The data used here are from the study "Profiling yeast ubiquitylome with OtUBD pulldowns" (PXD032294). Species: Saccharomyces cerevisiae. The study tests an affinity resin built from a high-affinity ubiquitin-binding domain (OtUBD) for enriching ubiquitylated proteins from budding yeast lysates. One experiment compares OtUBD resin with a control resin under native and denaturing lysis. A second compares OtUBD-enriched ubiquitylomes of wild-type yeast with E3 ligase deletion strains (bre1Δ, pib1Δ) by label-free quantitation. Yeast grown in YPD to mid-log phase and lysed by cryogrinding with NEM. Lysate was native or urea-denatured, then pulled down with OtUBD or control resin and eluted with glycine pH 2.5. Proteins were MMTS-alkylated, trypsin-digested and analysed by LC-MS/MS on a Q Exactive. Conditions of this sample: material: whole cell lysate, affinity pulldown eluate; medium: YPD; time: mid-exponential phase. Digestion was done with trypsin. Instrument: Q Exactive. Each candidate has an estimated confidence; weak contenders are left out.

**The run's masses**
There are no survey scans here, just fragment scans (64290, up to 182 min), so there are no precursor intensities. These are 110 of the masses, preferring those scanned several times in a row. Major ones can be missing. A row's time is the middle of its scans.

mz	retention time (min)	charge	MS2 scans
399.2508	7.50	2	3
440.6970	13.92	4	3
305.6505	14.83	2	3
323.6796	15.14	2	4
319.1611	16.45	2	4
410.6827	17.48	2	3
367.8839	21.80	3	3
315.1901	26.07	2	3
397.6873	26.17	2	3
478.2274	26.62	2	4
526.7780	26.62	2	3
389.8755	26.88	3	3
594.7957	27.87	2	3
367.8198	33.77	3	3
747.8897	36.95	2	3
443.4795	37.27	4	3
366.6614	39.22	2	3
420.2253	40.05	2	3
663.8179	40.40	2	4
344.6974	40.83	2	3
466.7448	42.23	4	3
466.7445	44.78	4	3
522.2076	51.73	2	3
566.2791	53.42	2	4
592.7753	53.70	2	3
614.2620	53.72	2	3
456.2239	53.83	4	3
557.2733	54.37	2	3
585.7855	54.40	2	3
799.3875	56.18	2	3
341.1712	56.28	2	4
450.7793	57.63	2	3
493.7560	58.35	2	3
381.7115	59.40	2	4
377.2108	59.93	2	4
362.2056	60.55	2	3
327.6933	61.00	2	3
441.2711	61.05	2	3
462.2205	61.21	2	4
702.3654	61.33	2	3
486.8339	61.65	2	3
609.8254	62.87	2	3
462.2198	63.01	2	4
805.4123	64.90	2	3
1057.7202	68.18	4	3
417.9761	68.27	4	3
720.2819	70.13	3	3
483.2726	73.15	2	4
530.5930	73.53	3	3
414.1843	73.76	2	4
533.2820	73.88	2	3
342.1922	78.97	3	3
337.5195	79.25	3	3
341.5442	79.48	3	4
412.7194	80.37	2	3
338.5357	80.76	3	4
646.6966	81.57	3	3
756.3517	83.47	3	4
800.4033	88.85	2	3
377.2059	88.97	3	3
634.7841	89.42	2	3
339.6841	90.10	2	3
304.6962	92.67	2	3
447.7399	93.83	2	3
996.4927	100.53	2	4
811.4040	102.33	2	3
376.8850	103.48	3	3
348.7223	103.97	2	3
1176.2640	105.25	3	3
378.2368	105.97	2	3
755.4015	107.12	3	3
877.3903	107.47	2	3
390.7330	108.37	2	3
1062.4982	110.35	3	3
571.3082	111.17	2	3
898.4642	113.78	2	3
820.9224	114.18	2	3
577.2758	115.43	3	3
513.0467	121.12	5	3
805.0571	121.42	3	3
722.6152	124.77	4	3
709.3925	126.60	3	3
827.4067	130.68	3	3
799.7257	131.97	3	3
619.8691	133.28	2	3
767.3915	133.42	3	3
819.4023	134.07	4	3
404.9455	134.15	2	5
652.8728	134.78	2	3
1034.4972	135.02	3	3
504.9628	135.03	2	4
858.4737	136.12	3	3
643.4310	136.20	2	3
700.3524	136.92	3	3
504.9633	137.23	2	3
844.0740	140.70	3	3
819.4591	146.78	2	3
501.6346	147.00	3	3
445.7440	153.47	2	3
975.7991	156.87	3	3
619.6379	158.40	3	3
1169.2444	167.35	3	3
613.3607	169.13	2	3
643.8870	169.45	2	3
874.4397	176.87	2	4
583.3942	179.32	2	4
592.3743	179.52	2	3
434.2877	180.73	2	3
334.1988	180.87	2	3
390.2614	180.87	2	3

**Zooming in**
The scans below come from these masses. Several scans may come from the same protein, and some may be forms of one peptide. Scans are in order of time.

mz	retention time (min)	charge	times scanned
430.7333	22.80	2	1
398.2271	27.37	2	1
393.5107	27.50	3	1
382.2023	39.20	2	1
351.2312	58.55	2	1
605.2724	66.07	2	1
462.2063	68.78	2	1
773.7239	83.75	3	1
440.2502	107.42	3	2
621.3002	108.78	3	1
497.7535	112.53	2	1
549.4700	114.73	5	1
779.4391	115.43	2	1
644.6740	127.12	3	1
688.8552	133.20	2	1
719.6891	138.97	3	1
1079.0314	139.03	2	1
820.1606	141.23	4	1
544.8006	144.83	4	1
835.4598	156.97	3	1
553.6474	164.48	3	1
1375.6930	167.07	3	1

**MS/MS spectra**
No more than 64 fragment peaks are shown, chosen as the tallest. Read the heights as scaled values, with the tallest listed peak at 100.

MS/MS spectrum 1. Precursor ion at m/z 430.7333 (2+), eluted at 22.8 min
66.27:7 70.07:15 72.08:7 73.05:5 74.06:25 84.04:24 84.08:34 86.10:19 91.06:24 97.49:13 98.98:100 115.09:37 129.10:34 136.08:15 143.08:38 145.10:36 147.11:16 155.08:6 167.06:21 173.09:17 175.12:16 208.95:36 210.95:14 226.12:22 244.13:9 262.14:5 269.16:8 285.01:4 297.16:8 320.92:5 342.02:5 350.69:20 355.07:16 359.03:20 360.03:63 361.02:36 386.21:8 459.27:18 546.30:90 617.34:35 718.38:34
Peak assignments: 546.30 y5, 143.08 b2, 115.09 a2, 617.34 y6, 718.38 y7, 74.06 imm(T), 226.12 b3-H2O, 350.69 y7-H2O++, 459.27 y4, 175.12 y1, 244.13 b3, 297.16 b4-H2O, 386.21 y8-H2O++, 72.08 imm(V)
Call: AATASANVR - 99%
From: Eukaryotic translation initiation factor 5 (TIF5, P38431)

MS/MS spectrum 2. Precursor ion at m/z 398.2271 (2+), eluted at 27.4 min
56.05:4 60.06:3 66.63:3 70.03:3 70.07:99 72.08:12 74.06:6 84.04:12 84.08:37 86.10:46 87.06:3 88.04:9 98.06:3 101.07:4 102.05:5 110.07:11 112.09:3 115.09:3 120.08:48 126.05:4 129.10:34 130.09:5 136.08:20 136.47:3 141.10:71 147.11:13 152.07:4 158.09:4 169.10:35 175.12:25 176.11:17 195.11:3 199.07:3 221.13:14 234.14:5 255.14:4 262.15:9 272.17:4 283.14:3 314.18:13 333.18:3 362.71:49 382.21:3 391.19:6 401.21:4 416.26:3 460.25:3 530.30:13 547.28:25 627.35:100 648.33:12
Peak assignments: 627.35 y6, 70.07 imm(P), 141.10 a2, 362.71 y7++, 169.10 b2, 175.12 y1, 314.18 y6++, 530.30 y5, 72.08 imm(V), 158.09 y1-NH3, 416.26 y4, 283.14 int PNA, 382.21 int PNAV, 195.11 int PP, 112.09 imm(R-NH3), 87.06 imm(N)
Call: APPNAVAR - 99%
From: RNA annealing protein YRA1 (YRA1, Q12159)

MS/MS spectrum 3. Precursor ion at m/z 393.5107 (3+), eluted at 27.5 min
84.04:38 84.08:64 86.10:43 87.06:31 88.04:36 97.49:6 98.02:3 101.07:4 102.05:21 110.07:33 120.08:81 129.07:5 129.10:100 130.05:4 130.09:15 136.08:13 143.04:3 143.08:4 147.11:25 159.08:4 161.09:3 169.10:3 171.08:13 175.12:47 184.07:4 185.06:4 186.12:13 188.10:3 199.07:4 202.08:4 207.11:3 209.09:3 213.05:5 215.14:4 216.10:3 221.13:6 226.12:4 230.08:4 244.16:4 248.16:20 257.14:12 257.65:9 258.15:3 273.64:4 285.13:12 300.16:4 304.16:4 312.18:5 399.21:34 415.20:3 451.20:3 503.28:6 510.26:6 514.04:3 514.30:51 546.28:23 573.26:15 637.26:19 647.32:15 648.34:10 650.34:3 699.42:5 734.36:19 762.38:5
Peak assignments: 120.08 imm(F), 175.12 y1, 88.04 imm(D), 399.21 y3, 110.07 imm(H), 87.06 a1, 546.28 y4, 734.36 y6, 647.32 y5, 312.18 y2, 213.05 b2-NH3, 230.08 b2, 202.08 a2, 273.64 y4++
Call: NDNTSTFSHR - 99%
From: Anion/proton exchange transporter GEF1 (GEF1, P37020)

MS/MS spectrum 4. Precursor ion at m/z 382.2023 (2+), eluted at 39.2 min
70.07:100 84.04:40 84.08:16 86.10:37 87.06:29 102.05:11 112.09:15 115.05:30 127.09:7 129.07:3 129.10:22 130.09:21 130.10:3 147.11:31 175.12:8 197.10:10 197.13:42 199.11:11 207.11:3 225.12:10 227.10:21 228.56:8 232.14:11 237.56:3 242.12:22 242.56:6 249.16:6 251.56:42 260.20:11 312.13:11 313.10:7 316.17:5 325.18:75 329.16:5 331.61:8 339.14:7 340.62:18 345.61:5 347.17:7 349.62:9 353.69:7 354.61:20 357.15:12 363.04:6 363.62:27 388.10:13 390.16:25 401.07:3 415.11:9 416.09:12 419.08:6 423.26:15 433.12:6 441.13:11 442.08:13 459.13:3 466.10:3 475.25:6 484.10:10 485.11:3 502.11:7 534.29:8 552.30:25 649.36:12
Peak assignments: 70.07 imm(P), 325.18 y5++, 84.04 imm(E-H2O), 86.10 imm(L/I), 147.11 y1, 115.05 b2, 87.06 a2, 390.16 int PEY, 552.30 y4, 129.10 y1-H2O, 227.10 int PE, 130.09 y1-NH3, 84.08 imm(K-NH3), 423.26 y3, 649.36 y5, 102.05 imm(E), 260.20 y2, 199.11 int PE-CO, 534.29 y4-H2O, 353.69 y6++, 316.17 y5-H2O++
Call: GGPEYIK - 99%
From: ATP-dependent 6-phosphofructokinase subunit beta (PFK2, P16862)

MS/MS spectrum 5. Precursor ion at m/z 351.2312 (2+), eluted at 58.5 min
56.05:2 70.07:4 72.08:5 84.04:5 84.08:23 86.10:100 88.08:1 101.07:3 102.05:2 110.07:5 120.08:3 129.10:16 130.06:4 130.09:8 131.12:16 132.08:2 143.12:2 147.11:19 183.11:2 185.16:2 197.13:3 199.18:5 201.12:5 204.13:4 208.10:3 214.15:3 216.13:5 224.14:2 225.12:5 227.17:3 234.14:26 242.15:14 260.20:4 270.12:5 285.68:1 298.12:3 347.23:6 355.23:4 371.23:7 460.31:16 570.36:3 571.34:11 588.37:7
Peak assignments: 86.10 imm(L/I), 84.08 imm(K-NH3), 147.11 y1, 129.10 y1-H2O, 460.31 y4, 242.15 b3, 130.09 y1-NH3, 371.23 int GIIS, 347.23 y3, 201.12 int IS, 199.18 int II-CO, 260.20 y2, 355.23 b4, 214.15 a3, 101.07 a2, 227.17 int II, 224.14 b3-H2O, 183.11 int IS-H2O
Call: AGIISIK - 90%
From: Uncharacterized protein YGR053C (YGR053C, P53234)

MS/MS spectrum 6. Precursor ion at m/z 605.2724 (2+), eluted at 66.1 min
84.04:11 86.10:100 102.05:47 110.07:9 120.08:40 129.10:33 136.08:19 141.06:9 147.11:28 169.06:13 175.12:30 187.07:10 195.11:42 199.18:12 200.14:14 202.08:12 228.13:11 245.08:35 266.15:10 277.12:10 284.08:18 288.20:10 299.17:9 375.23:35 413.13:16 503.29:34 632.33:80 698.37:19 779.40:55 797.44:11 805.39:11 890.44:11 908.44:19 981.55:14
Peak assignments: 86.10 imm(L/I), 632.33 y5, 779.40 y6, 102.05 a1, 120.08 imm(F), 245.08 int DE, 375.23 y3, 503.29 y4, 175.12 y1, 908.44 y7, 284.08 b3-H2O, 413.13 b4-H2O, 169.06 b2-H2O, 84.04 imm(E-H2O), 277.12 int EF, 288.20 y2, 187.07 b2
Call: EGDEFEQSLR - 99%
From: Serine/threonine-protein kinase PSK1 (PSK1, P31374)

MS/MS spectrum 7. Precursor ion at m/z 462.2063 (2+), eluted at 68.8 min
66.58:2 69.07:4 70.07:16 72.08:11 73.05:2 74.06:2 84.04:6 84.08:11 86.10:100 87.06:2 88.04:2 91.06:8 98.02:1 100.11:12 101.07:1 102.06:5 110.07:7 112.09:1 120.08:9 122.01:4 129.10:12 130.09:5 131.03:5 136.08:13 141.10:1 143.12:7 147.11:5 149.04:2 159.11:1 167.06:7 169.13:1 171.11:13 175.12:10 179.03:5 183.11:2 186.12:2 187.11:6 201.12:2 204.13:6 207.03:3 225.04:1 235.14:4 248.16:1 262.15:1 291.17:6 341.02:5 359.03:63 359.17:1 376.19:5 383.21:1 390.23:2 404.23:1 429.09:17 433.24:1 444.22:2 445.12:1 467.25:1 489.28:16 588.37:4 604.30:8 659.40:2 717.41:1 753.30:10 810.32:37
Peak assignments: 86.10 imm(L/I), 810.32 y7, 489.28 y4, 171.11 b2, 175.12 y1, 753.30 y6, 604.30 y5, 143.12 a2, 376.19 y3, 179.03 int GC(mmts)-CO, 207.03 int GC(mmts), 88.04 imm(D), 87.06 imm(N), 112.09 imm(R-NH3), 359.17 y3-NH3, 262.15 y2
Call: IGC(mmts)DINSR - 99%
From: 2-dehydropantoate 2-reductase (PAN5, P38787)

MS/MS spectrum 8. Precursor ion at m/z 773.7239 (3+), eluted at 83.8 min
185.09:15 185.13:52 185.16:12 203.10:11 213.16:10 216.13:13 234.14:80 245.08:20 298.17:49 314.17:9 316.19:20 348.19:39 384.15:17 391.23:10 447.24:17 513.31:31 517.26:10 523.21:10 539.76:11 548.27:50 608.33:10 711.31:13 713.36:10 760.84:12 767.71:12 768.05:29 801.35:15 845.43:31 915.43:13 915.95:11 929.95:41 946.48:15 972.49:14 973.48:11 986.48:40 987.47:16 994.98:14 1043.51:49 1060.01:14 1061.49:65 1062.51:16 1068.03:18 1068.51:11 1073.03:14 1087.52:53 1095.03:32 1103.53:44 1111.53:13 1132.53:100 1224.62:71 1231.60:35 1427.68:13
Peak assignments: 234.14 y2, 1224.62 b11, 185.13 b2, 548.27 y9++, 1043.51 b18++, 298.17 int PLS, 1103.53 y19++, 929.95 b16++, 986.48 b17++, 348.19 y3, 1095.03 y19-NH3++, 768.05 prec-NH3+++, 1068.03 y18++, 447.24 y7++, 994.98 y17-NH3++, 216.13 y2-H2O, 767.71 prec-H2O+++, 539.76 y9-NH3++, 713.36 b6, 314.17 b3
Call: IAEENRPLSVDSDREFLNSK - 99%
From: Anion/proton exchange transporter GEF1 (GEF1, P37020)

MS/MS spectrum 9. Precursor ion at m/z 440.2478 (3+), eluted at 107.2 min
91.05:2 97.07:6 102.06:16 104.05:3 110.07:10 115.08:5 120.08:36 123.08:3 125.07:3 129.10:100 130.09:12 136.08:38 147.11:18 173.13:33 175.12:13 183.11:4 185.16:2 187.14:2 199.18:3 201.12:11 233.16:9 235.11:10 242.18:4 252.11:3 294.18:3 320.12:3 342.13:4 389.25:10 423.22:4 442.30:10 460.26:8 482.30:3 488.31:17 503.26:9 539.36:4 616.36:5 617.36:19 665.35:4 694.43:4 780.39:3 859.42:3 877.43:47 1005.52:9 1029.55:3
Peak assignments: 129.10 y1-H2O, 877.43 y7, 120.08 imm(F), 173.13 a2, 147.11 y1, 102.06 imm(E), 130.09 y1-NH3, 201.12 b2, 442.30 b4, 503.26 y8++, 1005.52 y8, 342.13 int PDE, 242.18 int IK, 665.35 y5, 423.22 y3, 183.11 b2-H2O, 539.36 b5, 859.42 y7-H2O
Call: LSIKPDELFEK - 99%
From: 3-hydroxy-3-methylglutaryl-coenzyme A reductase 2 (HMG2, P12684)

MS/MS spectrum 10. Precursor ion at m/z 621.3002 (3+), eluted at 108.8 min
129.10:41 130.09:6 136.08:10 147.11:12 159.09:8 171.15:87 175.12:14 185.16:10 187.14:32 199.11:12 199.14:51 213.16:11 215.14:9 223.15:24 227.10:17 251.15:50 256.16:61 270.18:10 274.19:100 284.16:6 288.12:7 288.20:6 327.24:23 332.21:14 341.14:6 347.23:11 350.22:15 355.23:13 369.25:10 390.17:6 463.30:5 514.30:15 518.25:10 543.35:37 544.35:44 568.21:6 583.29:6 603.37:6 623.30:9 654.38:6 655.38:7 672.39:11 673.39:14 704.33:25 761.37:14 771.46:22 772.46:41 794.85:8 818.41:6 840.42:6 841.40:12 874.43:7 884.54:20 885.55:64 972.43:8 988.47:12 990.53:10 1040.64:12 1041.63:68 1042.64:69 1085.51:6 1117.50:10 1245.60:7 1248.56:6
Peak assignments: 274.19 y2, 704.33 y5, 761.37 y11++, 175.12 y1, 841.40 y6, 1117.50 y8, 518.25 y4, 136.08 imm(Y), 623.30 y9++, 794.85 b13++, 159.09 imm(W), 1245.60 y9, 874.43 b8, 583.29 y13+++, 341.14 b4
Call: GGPEYIKEFHWEDVR - 99%
From: ATP-dependent 6-phosphofructokinase subunit beta (PFK2, P16862)
Likely co-fragmented peptide: VVGVIVEPVSIK [z=2] - 147.11 y1, 199.14 b2, 256.16 b3, 347.23 y3, 355.23 b4, 543.35 y5, 672.39 y6, 771.46 y7, 884.54 y8

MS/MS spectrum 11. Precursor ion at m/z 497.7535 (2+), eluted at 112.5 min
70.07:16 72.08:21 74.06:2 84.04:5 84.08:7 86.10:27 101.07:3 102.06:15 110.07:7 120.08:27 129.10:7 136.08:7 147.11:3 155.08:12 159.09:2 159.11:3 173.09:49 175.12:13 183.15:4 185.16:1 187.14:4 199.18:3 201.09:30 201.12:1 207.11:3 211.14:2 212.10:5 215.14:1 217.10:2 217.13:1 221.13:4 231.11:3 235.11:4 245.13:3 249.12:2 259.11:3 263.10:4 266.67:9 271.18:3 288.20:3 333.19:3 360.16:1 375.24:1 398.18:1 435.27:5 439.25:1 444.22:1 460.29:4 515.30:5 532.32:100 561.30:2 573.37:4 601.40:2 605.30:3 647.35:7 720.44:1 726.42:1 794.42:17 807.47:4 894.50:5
Peak assignments: 532.32 y4, 173.09 a2, 201.09 b2, 86.10 imm(L/I), 120.08 imm(F), 794.42 y6, 70.07 imm(P), 102.06 imm(E), 175.12 y1, 266.67 y4++, 647.35 y5, 515.30 y4-NH3, 84.04 imm(E-H2O), 435.27 y3, 235.11 int FD-CO, 263.10 int FD, 245.13 int PF, 288.20 y2, 271.18 y2-NH3, 217.13 int PF-CO, 360.16 int FDP
Call: AEFDPFIR - 99%
From: Leucine aminopeptidase 2 (LAP2, Q10740)

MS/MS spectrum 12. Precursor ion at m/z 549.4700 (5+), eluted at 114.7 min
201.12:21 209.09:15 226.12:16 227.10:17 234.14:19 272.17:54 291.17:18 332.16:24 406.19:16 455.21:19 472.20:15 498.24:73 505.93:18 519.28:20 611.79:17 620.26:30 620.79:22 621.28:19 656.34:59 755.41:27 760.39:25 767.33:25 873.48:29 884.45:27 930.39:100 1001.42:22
Peak assignments: 498.24 y9-NH3++, 656.34 y6, 884.45 y8, 755.41 y7, 620.79 b11++, 519.28 y5, 234.14 y2, 291.17 y3, 611.79 b11-H2O++, 406.19 y4, 226.12 b2-NH3
Call: NKSDELHLDTSYLDVQEVHIDGSK isolated at M+1 - 85%
From: Leucine aminopeptidase 2 (LAP2, Q10740)

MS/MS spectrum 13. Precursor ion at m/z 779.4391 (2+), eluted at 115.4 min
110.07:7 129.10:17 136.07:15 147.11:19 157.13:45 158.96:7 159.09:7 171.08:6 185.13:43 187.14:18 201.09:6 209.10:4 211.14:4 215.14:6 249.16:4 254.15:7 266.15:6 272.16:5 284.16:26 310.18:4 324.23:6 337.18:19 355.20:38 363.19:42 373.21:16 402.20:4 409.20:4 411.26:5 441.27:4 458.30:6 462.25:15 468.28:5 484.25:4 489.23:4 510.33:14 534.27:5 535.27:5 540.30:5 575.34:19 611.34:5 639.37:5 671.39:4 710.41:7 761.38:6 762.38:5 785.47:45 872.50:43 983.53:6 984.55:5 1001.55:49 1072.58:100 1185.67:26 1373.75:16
Peak assignments: 1072.58 y10, 1001.55 y9, 785.47 y7, 157.13 a2, 185.13 b2, 872.50 y8, 363.19 y3, 355.20 b4-H2O, 1185.67 y11, 147.11 y1, 575.34 y5, 187.14 int TL-CO, 129.10 y1-H2O, 373.21 b4, 1373.75 y13, 462.25 y4, 510.33 int PILVS, 254.15 b3-H2O, 324.23 int PIL, 983.53 b10, 201.09 int AE, 215.14 int TL, 468.28 b5-H2O, 272.16 b3, 411.26 int SPIL, 639.37 int PILVSE, 211.14 int PI
Call: ALSTLAESPILVSEK - 99%
From: 3-hydroxy-3-methylglutaryl-coenzyme A reductase 2 (HMG2, P12684)

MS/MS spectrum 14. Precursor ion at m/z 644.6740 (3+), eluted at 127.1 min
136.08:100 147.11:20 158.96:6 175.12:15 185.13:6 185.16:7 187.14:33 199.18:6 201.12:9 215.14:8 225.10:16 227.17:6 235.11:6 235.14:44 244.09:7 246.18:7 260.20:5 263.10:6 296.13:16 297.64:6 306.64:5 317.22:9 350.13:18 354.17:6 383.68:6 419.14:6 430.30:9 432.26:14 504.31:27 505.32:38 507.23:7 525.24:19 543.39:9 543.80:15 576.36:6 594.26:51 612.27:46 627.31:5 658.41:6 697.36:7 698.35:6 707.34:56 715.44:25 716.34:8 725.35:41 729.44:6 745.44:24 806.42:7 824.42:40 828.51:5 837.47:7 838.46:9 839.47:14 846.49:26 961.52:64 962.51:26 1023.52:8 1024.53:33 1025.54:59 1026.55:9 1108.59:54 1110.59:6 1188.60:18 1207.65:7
Peak assignments: 961.52 y9, 707.34 b7-H2O, 1108.59 y10, 594.26 b6-H2O, 612.27 b6, 725.35 b7, 824.42 b8, 846.49 y8, 745.44 y7, 147.11 y1, 525.24 b5, 296.13 b3, 225.10 b2, 317.22 y3, 430.30 y4, 543.39 y5, 201.12 int SL, 697.36 a7, 806.42 b8-H2O, 1207.65 y11, 507.23 b5-H2O, 246.18 y2, 235.11 int FN(deam)-CO, 185.13 int LA, 419.14 int N(deam)TSD, 354.17 b7-H2O++, 297.64 b6-H2O++, 199.18 int IL-CO, 658.41 y6, 263.10 int FN(deam), 227.17 int IL, 306.64 b6++
Call: SHATQSLVFN(deam)TSDILAVK - 99%
From: ATP-dependent 6-phosphofructokinase subunit beta (PFK2, P16862)

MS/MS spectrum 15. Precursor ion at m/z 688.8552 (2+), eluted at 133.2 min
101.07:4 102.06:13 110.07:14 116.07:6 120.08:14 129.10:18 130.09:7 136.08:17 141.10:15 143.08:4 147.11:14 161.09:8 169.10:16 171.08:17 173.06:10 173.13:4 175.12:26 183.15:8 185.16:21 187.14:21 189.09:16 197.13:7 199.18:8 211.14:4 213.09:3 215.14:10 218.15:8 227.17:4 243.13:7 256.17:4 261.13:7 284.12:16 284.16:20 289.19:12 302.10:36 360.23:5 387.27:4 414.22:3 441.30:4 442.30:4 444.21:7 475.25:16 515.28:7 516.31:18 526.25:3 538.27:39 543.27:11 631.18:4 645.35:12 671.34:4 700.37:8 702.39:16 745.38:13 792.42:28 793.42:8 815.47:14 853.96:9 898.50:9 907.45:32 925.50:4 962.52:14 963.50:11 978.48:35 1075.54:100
Peak assignments: 1075.54 y9, 538.27 y9++, 978.48 y8, 907.45 y7, 792.42 y6, 175.12 y1, 187.14 int TL-CO, 284.16 b3-H2O, 516.31 y4, 171.08 b2-H2O, 284.12 int PAD, 189.09 b2, 169.10 int PA, 141.10 int PA-CO, 120.08 imm(F), 102.06 imm(E), 645.35 y5, 215.14 int TL, 161.09 a2, 183.15 int LP-CO, 197.13 int TL-H2O, 387.27 y3, 211.14 int LP
Call: STLPADFEEVLR - 99%
From: Vacuolar cation-transporting ATPase YPK9 (YPK9, Q12697)

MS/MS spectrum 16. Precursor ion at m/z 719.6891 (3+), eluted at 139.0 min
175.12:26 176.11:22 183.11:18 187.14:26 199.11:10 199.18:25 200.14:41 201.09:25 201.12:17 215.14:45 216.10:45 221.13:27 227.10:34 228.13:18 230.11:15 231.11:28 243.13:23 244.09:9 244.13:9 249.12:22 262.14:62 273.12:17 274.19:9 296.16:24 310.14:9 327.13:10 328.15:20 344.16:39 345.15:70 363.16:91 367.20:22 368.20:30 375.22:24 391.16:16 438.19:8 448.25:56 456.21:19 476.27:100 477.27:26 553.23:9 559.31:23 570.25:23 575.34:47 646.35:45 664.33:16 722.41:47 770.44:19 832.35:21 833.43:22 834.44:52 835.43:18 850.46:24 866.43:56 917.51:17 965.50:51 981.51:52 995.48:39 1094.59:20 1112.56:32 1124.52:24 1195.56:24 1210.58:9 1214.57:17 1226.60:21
Peak assignments: 476.27 y4, 363.16 b3, 345.15 b3-H2O, 262.14 y2, 965.50 y8, 722.41 y6, 575.34 y5, 344.16 int TQN, 1112.56 y9, 231.11 b2-H2O, 221.13 a2, 850.46 y7, 375.22 y3, 570.25 int PETQN, 833.43 y7-NH3, 249.12 b2, 1226.60 y10, 328.15 int PET, 456.21 int PETQ, 391.16 int FDQ, 244.13 y2-H2O, 310.14 int PET-H2O
Call: FTNIPETQNFDQFVTIDK - 99%
From: Anion/proton exchange transporter GEF1 (GEF1, P37020)

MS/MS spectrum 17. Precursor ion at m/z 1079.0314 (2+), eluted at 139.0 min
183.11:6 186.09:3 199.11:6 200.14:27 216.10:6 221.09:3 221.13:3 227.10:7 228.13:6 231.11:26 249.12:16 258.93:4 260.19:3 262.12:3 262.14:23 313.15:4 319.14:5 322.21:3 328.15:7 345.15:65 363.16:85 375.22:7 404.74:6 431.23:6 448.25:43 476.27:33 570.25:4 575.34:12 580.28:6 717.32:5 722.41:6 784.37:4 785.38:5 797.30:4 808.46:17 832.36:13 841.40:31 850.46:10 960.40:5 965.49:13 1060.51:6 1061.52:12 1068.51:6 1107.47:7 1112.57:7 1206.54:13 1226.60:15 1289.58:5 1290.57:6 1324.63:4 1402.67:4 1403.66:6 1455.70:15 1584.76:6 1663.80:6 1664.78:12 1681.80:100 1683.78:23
Same neutral mass as scan 16, at another charge and at about the same time. Shared peaks include scan 16's y3, y4, y5, y6, y7, y8, y9 and y10.
Peak assignments: 1681.80 b14, 363.16 b3, 345.15 b3-H2O, 476.27 y4, 841.40 y14++, 200.14 int NI-CO, 231.11 b2-H2O, 262.14 y2, 249.12 b2, 1226.60 y10, 1455.70 y12, 965.49 y8, 1664.78 b14-NH3, 575.34 y5, 850.46 y7, 227.10 int PE, 1112.57 y9, 328.15 int PET, 375.22 y3, 216.10 int TN, 1584.76 y13, 199.11 int PE-CO, 722.41 y6, 1290.57 b11-NH3, 228.13 int NI, 1663.80 b14-H2O, 785.38 b7-H2O, 717.32 int PETQNF, 1289.58 b11-H2O, 784.37 y13-NH3++, 570.25 int PETQN, 221.13 a2, 262.12 int NF
Call: FTNIPETQNFDQFVTIDK - 99%
From: Anion/proton exchange transporter GEF1 (GEF1, P37020)

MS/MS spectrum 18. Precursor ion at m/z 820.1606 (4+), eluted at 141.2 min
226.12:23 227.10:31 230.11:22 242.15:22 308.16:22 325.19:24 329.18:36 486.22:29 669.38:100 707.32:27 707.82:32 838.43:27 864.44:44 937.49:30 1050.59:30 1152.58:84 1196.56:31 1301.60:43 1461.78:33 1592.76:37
Peak assignments: 669.38 y5, 1152.58 y20++, 1301.60 y11, 1592.76 y13, 227.10 int EP, 486.22 int PTTAD, 325.19 b3-H2O, 230.11 b2
Call: QTLEEDGVVPTTADIIYKDETASEPHFLR isolated at M+3 - 60%
From: 3-hydroxy-3-methylglutaryl-coenzyme A reductase 2 (HMG2, P12684), if the peptide is right

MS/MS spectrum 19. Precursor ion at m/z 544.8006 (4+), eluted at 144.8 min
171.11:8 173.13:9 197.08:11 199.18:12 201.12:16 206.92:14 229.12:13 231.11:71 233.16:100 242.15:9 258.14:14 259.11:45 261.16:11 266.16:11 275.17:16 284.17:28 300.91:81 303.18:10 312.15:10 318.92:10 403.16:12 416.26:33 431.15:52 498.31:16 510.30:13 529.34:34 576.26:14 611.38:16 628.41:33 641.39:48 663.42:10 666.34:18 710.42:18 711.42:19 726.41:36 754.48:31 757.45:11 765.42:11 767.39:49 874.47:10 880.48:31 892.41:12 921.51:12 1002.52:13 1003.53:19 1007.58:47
Peak assignments: 233.16 a2, 1007.58 y9, 726.41 y6, 284.17 y2, 611.38 y5, 498.31 y4, 266.16 y2-H2O, 261.16 b2
Call: FLQFINDKYPALDITLHK - 90%
From: Serine/threonine-protein kinase PSK1 (PSK1, P31374)
Likely co-fragmented peptide: ERLPTLYEVLIQR [z=3] - 303.18 y2, 416.26 y3, 529.34 y4, 628.41 y5, 757.45 y6, 1002.52 b8

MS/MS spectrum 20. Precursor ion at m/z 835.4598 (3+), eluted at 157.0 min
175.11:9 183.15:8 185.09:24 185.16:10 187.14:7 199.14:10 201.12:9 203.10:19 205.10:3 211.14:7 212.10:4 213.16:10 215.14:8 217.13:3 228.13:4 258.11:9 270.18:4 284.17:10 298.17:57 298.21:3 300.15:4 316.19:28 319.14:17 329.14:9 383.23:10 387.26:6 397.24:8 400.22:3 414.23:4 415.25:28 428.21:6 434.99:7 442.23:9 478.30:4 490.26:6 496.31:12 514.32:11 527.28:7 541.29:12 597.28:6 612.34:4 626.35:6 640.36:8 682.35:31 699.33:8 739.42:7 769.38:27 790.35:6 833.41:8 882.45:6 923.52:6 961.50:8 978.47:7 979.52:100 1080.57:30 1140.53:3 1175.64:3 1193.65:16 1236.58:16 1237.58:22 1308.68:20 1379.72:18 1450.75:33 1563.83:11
Peak assignments: 979.52 y9, 298.17 b3-H2O, 1450.75 y14, 682.35 y6, 1080.57 y10, 415.25 b4, 316.19 b3, 769.38 y7, 185.09 b2-H2O, 1308.68 y12, 203.10 b2, 1379.72 y13, 1193.65 y11, 496.31 b5-H2O, 1563.83 y15, 514.32 b5, 199.14 int VV, 185.16 int IV-CO, 284.17 y2, 213.16 int IV, 383.23 y3, 201.12 int IS, 175.11 a2, 329.14 int AEGA, 258.11 int AEG, 397.24 b4-H2O, 183.15 int PI-CO, 961.50 y9-H2O, 215.14 int TI, 211.14 int PI, 187.14 int TI-CO, 387.26 a4, 923.52 b10-H2O, 597.28 int PISPSD, 490.26 y9++, 882.45 y8, 270.18 int VVA, 300.15 int VAE, 1175.64 y11-H2O
Call: TTIVVVAEGAIAADLTPISPSDVHK - 99%
From: ATP-dependent 6-phosphofructokinase subunit beta (PFK2, P16862)

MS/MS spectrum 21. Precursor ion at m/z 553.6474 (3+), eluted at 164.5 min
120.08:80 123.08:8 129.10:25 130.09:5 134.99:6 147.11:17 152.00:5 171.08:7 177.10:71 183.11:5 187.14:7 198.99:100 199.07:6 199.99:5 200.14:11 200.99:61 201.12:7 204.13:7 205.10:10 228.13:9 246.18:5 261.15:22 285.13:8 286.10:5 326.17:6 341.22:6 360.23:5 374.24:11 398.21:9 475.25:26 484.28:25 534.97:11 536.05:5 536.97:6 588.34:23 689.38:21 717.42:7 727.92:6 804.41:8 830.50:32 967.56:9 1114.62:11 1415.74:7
Peak assignments: 120.08 imm(F), 177.10 a2, 830.50 y8, 129.10 y1-H2O, 484.28 y9++, 261.15 y3, 147.11 y1, 200.14 int NL-CO, 1114.62 y10, 374.24 y4, 205.10 b2, 967.56 y9, 228.13 int NL, 285.13 int FH, 717.42 y7, 204.13 y2, 727.92 y13++, 341.22 int NLL, 130.09 y1-NH3
Call: GFNLLFHLETILGGK - 99%
From: Leucine aminopeptidase 2 (LAP2, Q10740)

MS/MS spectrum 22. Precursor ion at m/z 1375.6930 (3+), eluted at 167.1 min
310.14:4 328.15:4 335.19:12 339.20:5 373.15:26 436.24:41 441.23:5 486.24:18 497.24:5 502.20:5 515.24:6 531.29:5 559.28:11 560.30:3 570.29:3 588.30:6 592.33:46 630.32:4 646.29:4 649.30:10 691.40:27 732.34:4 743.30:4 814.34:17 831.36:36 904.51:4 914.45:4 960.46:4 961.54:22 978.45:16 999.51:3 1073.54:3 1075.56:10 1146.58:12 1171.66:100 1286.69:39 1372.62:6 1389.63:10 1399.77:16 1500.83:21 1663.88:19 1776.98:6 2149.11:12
Peak assignments: 1171.66 y12, 592.33 y6, 436.24 y4, 1286.69 y13, 831.36 b8, 691.40 y7, 373.15 int PM(ox)Q, 961.54 y10, 1500.83 y15, 1663.88 y16, 486.24 int PM(ox)QL, 814.34 b8-NH3, 1399.77 y14, 2149.11 y20, 335.19 y3, 559.28 int PLQGY, 1389.63 b13, 649.30 int PM(ox)QLY, 515.24 b5, 588.30 int PTELF, 1372.62 b13-NH3, 1776.98 y17, 339.20 int PLQ, 497.24 b5-H2O, 441.23 int PTEL, 904.51 y9, 646.29 b6, 310.14 int PTE-H2O, 743.30 b7-NH3, 328.15 int PTE
Call: DTLNAMNAPLQGYPTELFPM(ox)QLYTLDPLGNVVGVTSTK - 90%
From: ATP-dependent 6-phosphofructokinase subunit beta (PFK2, P16862)

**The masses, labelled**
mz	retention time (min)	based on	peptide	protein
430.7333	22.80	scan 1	AATASANVR	TIF5
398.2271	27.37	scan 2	APPNAVAR	YRA1
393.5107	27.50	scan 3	NDNTSTFSHR	GEF1
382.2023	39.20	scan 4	GGPEYIK	PFK2
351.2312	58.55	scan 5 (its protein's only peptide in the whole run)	AGIISIK	YGR053C (rests on one peptide)
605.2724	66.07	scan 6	EGDEFEQSLR	PSK1
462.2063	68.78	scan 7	IGC(mmts)DINSR	PAN5
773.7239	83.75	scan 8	IAEENRPLSVDSDREFLNSK	GEF1
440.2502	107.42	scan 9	LSIKPDELFEK	HMG2
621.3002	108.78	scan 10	GGPEYIKEFHWEDVR	PFK2
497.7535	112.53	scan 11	AEFDPFIR	LAP2
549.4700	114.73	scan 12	NKSDELHLDTSYLDVQEVHIDGSK isolated at M+1	LAP2
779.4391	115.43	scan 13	ALSTLAESPILVSEK	HMG2
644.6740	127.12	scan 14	SHATQSLVFN(deam)TSDILAVK	PFK2
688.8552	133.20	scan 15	STLPADFEEVLR	YPK9
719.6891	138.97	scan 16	FTNIPETQNFDQFVTIDK	GEF1
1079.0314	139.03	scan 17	FTNIPETQNFDQFVTIDK	GEF1
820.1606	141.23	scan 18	QTLEEDGVVPTTADIIYKDETASEPHFLR isolated at M+3 (uncertain)	HMG2, if the peptide is right
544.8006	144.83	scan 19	FLQFINDKYPALDITLHK	PSK1
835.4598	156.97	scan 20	TTIVVVAEGAIAADLTPISPSDVHK	PFK2
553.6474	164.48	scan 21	GFNLLFHLETILGGK	LAP2
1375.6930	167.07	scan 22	DTLNAMNAPLQGYPTELFPM(ox)QLYTLDPLGNVVGVTSTK	PFK2

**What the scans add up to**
- Scans 3, 8, 16 and 17: 3 peptides of Anion/proton exchange transporter GEF1 (GEF1, P37020). These scans cover residues 24-61 and 415-424 of its 779 residues.
- Scans 4, 10, 14, 20 and 22: 5 peptides of ATP-dependent 6-phosphofructokinase subunit beta (PFK2, P16862). These scans cover residues 89-144, 242-256 and 440-464 of its 959 residues.
- Scans 6 and 19: 2 peptides of Serine/threonine-protein kinase PSK1 (PSK1, P31374). These scans cover residues 68-77 and 795-812 of its 1356 residues.
- Scans 9 and 13: 2 peptides of 3-hydroxy-3-methylglutaryl-coenzyme A reductase 2 (HMG2, P12684). These scans cover residues 63-73 and 648-662 of its 1045 residues. Scan 18 may belong here too.
- Scans 11, 12 and 21: 3 peptides of Leucine aminopeptidase 2 (LAP2, Q10740). These scans cover residues 101-124 and 432-454 of its 671 residues.